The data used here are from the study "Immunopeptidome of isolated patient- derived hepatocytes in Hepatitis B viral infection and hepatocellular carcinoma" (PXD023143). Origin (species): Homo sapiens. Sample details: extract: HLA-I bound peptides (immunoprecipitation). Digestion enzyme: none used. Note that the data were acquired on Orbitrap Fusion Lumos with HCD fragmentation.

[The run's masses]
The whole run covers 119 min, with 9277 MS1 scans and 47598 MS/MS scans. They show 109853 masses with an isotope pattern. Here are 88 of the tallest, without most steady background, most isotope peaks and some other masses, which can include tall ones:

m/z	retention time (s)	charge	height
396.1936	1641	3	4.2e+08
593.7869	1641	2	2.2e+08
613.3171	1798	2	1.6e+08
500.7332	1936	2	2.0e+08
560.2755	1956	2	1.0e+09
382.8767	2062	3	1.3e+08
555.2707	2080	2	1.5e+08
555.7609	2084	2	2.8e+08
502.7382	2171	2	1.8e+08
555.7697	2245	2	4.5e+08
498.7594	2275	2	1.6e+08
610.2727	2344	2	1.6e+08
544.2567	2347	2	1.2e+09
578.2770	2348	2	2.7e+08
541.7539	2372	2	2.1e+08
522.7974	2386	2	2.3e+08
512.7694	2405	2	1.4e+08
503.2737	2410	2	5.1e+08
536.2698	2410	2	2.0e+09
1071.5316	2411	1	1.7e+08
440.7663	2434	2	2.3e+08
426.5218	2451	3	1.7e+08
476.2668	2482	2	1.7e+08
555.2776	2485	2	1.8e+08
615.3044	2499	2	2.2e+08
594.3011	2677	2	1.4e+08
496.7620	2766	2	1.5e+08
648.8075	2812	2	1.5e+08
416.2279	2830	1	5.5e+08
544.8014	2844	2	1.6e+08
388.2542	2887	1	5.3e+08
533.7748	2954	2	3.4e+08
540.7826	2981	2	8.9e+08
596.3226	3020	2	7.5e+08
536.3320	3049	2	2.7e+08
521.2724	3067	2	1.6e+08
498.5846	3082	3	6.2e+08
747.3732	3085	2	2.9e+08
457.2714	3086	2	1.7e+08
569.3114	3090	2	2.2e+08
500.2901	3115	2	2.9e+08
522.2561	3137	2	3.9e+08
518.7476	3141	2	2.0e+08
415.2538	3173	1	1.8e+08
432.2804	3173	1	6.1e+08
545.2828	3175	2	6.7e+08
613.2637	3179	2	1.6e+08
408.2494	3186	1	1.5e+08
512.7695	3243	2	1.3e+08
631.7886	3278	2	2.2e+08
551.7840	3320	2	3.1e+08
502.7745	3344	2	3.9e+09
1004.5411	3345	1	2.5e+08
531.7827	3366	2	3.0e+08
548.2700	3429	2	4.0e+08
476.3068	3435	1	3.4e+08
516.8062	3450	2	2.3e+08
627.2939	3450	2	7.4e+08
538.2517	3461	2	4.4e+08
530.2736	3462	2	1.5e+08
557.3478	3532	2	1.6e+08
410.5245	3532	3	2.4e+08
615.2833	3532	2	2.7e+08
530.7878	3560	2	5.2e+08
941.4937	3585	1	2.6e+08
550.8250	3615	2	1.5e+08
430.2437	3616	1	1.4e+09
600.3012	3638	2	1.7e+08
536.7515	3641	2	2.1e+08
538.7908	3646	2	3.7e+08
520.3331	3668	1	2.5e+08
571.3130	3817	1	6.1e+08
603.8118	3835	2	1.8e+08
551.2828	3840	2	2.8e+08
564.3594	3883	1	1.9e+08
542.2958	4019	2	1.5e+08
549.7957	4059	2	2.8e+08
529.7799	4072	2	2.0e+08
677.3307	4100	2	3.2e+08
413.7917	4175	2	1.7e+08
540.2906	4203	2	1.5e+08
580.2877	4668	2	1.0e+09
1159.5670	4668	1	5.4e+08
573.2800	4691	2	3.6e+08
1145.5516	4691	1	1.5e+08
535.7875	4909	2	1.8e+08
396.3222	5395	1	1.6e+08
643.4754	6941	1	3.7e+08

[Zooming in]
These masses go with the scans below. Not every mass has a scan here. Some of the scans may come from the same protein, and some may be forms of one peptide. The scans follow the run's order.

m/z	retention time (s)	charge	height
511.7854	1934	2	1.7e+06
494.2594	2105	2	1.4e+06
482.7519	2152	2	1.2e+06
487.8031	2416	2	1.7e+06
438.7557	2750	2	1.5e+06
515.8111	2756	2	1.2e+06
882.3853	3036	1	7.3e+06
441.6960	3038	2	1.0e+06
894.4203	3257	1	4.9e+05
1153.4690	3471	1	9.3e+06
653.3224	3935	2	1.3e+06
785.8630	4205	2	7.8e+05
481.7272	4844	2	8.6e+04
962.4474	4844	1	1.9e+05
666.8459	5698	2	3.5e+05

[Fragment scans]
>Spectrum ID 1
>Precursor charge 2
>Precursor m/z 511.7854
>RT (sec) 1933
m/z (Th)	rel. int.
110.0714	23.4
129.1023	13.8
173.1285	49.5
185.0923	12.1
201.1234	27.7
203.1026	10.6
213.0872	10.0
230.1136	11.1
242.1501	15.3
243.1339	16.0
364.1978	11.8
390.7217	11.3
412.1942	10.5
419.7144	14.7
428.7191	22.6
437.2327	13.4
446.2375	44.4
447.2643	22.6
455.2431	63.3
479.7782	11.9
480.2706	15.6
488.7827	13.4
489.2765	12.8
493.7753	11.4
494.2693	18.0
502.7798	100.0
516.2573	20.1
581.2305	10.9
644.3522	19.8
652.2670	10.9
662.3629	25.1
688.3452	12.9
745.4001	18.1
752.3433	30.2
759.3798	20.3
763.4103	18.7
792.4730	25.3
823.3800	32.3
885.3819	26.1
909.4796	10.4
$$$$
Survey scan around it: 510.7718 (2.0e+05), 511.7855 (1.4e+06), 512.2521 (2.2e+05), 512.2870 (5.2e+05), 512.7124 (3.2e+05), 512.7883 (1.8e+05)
Peptide: ETFRKTQL
Probability correct: 0.99
From: TM2 domain-containing protein 1 (TM2D1, Q9BX74)
Marked peaks:
ion	m/z
a2	203.10
b2-H2O	213.09
y2-H2O	242.15
y2-NH3	243.13
b7-H2O 2+	437.23
b7 2+	446.24
y7 2+	447.26
precursor-H2O 2+	502.78
b4-H2O	516.26
b5-H2O	644.35
b5	662.36
b6-H2O	745.40
b6	763.41
y6	792.47

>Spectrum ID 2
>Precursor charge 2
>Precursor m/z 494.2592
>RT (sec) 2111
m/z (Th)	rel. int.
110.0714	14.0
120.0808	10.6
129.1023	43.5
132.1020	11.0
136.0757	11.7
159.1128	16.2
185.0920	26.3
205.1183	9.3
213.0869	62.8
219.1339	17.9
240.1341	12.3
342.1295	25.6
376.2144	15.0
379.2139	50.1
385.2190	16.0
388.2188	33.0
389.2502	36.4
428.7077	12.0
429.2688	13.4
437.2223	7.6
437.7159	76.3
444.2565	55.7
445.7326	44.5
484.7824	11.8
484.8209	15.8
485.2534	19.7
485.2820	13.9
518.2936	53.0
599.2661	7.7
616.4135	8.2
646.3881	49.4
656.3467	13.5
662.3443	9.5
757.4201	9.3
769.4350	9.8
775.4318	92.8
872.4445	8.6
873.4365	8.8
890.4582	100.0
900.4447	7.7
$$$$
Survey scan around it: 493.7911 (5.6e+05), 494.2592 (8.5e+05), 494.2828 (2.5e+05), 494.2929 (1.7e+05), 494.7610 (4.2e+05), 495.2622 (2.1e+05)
Peptide: PDEKETRL
Probability correct: 0.99
From: Ubiquitin carboxyl-terminal hydrolase 15 (USP15, Q9Y4E8)
Marked peaks:
ion	m/z
y1	132.10
a2	185.09
b2	213.09
b3	342.13
y6-H2O 2+	379.21
y6 2+	388.22
y3	389.25
b7 2+	428.71
y7-NH3 2+	437.22
y7 2+	445.73
precursor-H2O 2+	485.25
y4	518.29
b5	599.27
y5	646.39
y6-H2O	757.42
y6	775.43
y7-H2O	872.44
y7-NH3	873.44
y7	890.46

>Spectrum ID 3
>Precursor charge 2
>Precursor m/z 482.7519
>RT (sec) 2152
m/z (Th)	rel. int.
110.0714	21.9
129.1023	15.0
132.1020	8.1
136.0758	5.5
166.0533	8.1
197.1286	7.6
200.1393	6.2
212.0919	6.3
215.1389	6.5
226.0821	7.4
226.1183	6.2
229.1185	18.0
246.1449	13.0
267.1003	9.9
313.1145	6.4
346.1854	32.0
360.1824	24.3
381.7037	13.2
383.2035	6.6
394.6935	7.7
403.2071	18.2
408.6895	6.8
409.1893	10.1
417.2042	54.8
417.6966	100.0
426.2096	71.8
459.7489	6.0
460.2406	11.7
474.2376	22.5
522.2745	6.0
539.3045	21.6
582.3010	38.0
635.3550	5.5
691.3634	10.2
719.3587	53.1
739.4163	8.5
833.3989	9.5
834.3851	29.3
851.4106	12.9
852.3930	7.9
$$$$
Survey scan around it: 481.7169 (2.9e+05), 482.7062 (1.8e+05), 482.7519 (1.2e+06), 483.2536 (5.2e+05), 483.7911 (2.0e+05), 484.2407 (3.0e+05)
Peptide: (pyro)-QNSIRHNL
Probability correct: 0.60
Not ruled out: (pyro)-QNSLRHNL (0.35)
From: Forkhead box protein K1 (FOXK1, P85037) (or a close relative)
Marked peaks for the leading candidate:
ion	m/z
imm(H)	110.07
y1	132.10
b2	226.08
y2-NH3	229.12
y2	246.14
b3	313.11
b6 2+	360.18
y3	383.20
b7-NH3 2+	408.69
b7 2+	417.20
precursor-NH3 2+	474.24
y4-NH3	522.27
y4	539.30
b5	582.30
a6	691.36
b6	719.36
y6	739.42
b7	833.40

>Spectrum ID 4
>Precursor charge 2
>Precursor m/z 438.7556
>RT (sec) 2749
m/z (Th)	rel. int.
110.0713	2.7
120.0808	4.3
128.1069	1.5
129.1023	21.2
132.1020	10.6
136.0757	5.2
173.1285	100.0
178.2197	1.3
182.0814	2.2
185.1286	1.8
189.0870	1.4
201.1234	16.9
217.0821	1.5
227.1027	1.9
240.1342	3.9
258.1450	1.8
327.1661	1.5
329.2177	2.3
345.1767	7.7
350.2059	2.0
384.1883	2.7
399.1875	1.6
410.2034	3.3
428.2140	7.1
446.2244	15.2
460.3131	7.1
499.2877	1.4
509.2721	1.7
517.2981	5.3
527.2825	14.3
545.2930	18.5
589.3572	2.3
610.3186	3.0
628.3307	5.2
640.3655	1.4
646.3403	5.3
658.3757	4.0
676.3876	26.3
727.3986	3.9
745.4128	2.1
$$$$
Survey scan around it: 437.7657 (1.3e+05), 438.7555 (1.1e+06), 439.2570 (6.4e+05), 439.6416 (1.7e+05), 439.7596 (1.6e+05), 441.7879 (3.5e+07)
Peptide: SLSEKTVL
Probability correct: 0.65
Not ruled out: LSSEKTVL (0.35)
From: CD59 glycoprotein (CD59, P13987), if the peptide is right
Marked peaks for the leading candidate:
ion	m/z
y1	132.10
a2	173.13
internal-SE-CO	189.09
b2	201.12
internal-SE	217.08
internal-EK-H2O	240.13
internal-EK	258.15
internal-SEK-H2O	327.17
internal-KTV	329.22
internal-SEK	345.18
b4-H2O	399.19
internal-SEKT	446.22
y4	460.31
a5	517.30
b5-H2O	527.28
b5	545.29
y5	589.36
b6-H2O	628.33
b6	646.34
y6-H2O	658.38
y6	676.39
b7-H2O	727.40
b7	745.41

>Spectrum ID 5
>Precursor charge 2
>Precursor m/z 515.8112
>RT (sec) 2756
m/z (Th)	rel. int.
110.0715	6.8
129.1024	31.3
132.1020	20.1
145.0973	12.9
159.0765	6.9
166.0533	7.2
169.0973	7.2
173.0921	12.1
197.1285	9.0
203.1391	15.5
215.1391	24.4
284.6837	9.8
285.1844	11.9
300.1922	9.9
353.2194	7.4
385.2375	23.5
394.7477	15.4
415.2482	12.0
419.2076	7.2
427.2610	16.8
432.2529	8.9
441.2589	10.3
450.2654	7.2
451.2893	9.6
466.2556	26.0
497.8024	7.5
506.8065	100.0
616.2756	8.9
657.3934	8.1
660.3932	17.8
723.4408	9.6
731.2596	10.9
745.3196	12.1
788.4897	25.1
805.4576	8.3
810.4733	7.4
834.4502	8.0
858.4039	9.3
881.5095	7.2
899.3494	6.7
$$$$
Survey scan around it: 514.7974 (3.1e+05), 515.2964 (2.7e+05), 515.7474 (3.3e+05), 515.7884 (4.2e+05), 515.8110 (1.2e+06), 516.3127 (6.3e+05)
Peptide: ELKEKLSAL
Probability correct: 0.99
From: Little elongation complex subunit 2 (ICE2, Q659A1)
Marked peaks:
ion	m/z
y1	132.10
internal-SA	159.08
y2	203.14
a2	215.14
b3-H2O	353.22
y7 2+	394.75
b8-H2O 2+	441.26
b8 2+	450.27
y8 2+	451.29
precursor-H2O 2+	506.81
y6	660.39
b6-H2O	723.44
y7	788.49
b7-H2O	810.47
b8-H2O	881.51

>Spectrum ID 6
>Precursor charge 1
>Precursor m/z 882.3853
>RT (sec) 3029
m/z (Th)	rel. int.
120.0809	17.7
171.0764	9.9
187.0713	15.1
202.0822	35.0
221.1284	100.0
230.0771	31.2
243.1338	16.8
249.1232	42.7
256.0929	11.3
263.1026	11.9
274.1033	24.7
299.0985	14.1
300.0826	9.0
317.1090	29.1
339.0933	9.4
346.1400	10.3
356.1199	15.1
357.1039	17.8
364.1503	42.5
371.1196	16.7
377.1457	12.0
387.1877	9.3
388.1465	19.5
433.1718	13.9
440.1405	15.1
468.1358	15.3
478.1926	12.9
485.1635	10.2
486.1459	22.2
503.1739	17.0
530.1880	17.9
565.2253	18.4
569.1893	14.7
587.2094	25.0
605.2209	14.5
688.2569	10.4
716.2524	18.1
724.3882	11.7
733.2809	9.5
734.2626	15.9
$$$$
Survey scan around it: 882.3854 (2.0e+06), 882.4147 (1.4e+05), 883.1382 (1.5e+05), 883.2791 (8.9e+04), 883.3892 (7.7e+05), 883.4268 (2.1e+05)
Peptide: TFDNSGEL
Probability correct: 0.99
From: Endonuclease domain-containing 1 protein (ENDOD1, O94919)
Marked peaks:
ion	m/z
imm(F)	120.08
a2	221.13
y2-H2O	243.13
b2	249.12
internal-SGE-H2O	256.09
internal-SGE	274.10
internal-DNS-H2O	299.10
internal-DNS	317.11
b3	364.15
internal-FDN	377.15
y4-H2O	387.19
internal-NSGE	388.15
b4	478.19
b5	565.23
b6-NH3	605.22
b7-H2O	733.28
b7-NH3	734.26

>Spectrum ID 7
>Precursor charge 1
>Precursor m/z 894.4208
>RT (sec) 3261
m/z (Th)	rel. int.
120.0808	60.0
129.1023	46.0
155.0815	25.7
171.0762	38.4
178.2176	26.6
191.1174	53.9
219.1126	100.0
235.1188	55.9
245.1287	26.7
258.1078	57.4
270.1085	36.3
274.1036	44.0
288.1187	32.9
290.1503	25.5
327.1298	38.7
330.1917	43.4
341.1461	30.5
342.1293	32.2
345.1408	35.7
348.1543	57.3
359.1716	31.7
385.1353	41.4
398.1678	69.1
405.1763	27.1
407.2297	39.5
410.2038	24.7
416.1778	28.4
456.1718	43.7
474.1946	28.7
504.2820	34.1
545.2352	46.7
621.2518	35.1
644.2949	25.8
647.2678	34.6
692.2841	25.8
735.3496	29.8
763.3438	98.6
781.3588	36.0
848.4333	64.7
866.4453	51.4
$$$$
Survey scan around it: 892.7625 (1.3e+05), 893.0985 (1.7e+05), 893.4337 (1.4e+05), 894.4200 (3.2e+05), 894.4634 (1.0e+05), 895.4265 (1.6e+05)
Peptide: FAESADAAL
Probability correct: 0.85
Not ruled out: NETAEFAL (0.05)
From: Glycophorin-C (GYPC, P04921)
Marked peaks for the leading candidate:
ion	m/z
imm(F)	120.08
a2	191.12
b2	219.11
b3	348.15
b6	621.25
b7	692.28

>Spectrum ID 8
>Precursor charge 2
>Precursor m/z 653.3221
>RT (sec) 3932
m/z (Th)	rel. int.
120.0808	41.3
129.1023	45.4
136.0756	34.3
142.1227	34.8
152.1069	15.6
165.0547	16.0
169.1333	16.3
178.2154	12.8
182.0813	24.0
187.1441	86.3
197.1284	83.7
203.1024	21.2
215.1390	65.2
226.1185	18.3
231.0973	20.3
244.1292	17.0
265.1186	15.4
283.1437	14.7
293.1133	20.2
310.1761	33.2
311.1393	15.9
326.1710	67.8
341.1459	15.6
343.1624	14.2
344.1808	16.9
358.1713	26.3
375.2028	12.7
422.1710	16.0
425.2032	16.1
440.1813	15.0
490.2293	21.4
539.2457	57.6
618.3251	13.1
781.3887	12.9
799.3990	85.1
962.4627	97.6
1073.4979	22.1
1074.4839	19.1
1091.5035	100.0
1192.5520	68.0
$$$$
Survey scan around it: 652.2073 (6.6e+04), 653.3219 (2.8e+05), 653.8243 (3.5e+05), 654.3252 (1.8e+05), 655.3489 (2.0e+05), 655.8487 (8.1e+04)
Peptide: LTEYFLNDKY
Probability correct: 0.99
From: Ubiquitin carboxyl-terminal hydrolase 15 (USP15, Q9Y4E8)
Marked peaks:
ion	m/z
imm(F)	120.08
imm(Y)	136.08
y1	182.08
a2	187.14
b2-H2O	197.13
internal-TE-CO	203.10
b2	215.14
internal-TE	231.10
internal-DK	244.13
internal-EY-CO	265.12
internal-YF-CO	283.14
internal-EY	293.11
y2	310.18
internal-YF	311.14
b3-H2O	326.17
internal-LND	343.16
b3	344.18
internal-NDK	358.17
internal-FLN	375.20
internal-EYF-H2O	422.17
y3	425.20
internal-EYF	440.18
internal-FLND	490.23
y4	539.25
y6-H2O	781.39
y6	799.40
y7	962.46
y8-H2O	1073.50
y8-NH3	1074.48
y8	1091.50
y9	1192.55

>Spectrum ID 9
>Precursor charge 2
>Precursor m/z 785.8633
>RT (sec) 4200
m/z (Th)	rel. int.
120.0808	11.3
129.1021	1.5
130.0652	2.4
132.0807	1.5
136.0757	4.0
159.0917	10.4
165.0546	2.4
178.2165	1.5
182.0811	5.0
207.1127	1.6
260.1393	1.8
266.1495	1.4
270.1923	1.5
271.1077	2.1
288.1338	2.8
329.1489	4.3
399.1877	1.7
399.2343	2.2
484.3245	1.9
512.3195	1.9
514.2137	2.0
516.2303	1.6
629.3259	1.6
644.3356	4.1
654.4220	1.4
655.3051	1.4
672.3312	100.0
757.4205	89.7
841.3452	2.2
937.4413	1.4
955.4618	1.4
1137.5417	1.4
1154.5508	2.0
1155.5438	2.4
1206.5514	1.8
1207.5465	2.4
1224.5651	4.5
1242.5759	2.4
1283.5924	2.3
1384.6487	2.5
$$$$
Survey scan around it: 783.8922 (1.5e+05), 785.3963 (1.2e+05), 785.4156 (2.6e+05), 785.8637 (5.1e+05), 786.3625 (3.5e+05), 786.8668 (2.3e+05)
Peptide: WTESLLHSNSSFY
Probability correct: 0.99
From: Little elongation complex subunit 2 (ICE2, Q659A1)
Marked peaks:
ion	m/z
imm(F)	120.08
imm(Y)	136.08
imm(W)	159.09
y1	182.08
a2	260.14
b2	288.13
y2	329.15
y7	841.35
b10-H2O	1137.54
y10	1154.55
b10	1155.54
b11-H2O	1224.57
b11	1242.58
y11	1283.59
y12	1384.65

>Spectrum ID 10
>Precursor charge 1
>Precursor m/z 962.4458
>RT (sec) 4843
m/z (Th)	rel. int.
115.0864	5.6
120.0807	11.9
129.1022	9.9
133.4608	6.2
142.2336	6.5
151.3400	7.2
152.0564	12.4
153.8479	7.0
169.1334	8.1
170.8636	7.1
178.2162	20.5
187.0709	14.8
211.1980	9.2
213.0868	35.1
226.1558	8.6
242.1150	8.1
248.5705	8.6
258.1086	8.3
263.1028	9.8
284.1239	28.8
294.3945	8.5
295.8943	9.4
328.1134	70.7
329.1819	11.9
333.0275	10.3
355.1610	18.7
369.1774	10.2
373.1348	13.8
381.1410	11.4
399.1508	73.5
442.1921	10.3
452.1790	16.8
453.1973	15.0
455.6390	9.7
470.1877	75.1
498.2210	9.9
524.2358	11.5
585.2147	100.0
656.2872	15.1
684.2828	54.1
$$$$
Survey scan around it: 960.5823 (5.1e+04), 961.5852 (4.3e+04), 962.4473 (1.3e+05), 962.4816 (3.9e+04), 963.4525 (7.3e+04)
Peptide: DPDAADVFL
Probability correct: 0.99
From: Dysbindin domain-containing protein 2 (DBNDD2, Q9BQY9)
Marked peaks:
ion	m/z
imm(F)	120.08
internal-DA	187.07
b2	213.09
internal-DAA	258.11
internal-PDA	284.12
b3	328.11
internal-PDAA	355.16
internal-DAAD	373.13
b4-H2O	381.14
b4	399.15
a5	442.19
b5-H2O	452.18
b5	470.19
b6	585.21
a7	656.29
b7	684.28

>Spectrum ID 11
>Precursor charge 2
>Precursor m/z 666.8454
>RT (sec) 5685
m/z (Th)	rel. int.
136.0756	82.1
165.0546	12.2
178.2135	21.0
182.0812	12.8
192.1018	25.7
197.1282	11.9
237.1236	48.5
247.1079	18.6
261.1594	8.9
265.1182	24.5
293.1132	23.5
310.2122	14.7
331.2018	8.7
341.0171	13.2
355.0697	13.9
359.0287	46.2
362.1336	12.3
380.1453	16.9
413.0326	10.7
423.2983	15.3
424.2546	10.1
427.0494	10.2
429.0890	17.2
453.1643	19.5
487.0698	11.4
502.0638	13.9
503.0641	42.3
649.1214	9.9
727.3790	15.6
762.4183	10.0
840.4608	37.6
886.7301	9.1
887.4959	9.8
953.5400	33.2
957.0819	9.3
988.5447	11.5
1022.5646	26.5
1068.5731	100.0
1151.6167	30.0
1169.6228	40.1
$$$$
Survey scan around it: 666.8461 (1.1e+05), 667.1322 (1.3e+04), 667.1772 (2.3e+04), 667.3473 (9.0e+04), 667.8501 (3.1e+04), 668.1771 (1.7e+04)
Peptide: YTDLLRLFEY
Probability correct: 0.99
From: Serine/threonine-protein phosphatase PP1-beta catalytic subunit (PPP1CB, P62140)
Marked peaks:
ion	m/z
imm(Y)	136.08
y1	182.08
a2	237.12
b2-H2O	247.11
internal-LF	261.16
b2	265.12
y2-H2O	293.11
b3-H2O	362.13
b3	380.15
y5	727.38
b6	762.42
y6	840.46
y7	953.54
b8	1022.56
y8	1068.57
b9	1151.62
y9	1169.62

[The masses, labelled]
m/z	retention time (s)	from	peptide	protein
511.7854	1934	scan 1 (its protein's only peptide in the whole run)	ETFRKTQL	TM2D1 (rests on one peptide)
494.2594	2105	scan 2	PDEKETRL	USP15
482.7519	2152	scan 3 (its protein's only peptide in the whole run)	(pyro)-QNSIRHNL (I or L uncertain)	FOXK1 (or a close relative) (rests on one peptide)
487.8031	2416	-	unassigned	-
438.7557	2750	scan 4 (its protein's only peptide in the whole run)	SLSEKTVL (uncertain)	CD59, if the peptide is right (rests on one peptide)
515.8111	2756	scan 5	ELKEKLSAL	ICE2
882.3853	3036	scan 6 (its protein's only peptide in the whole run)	TFDNSGEL	ENDOD1 (rests on one peptide)
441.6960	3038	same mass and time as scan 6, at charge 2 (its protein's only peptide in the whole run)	TFDNSGEL	ENDOD1 (rests on one peptide)
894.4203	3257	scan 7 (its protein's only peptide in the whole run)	FAESADAAL	GYPC (rests on one peptide)
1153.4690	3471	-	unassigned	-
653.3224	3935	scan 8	LTEYFLNDKY	USP15
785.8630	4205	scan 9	WTESLLHSNSSFY	ICE2
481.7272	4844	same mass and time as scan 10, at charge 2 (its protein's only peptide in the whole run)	DPDAADVFL	DBNDD2 (rests on one peptide)
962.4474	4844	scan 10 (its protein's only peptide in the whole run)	DPDAADVFL	DBNDD2 (rests on one peptide)
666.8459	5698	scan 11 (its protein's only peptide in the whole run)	YTDLLRLFEY	PPP1CB (rests on one peptide)

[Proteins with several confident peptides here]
- Scans 2 and 8: 2 peptides of Ubiquitin carboxyl-terminal hydrolase 15 (USP15, Q9Y4E8). These scans cover residues 172-179 and 313-322 of its 981 residues.
- Scans 5 and 9: 2 peptides of Little elongation complex subunit 2 (ICE2, Q659A1). These scans cover residues 795-807 and 828-836 of its 982 residues.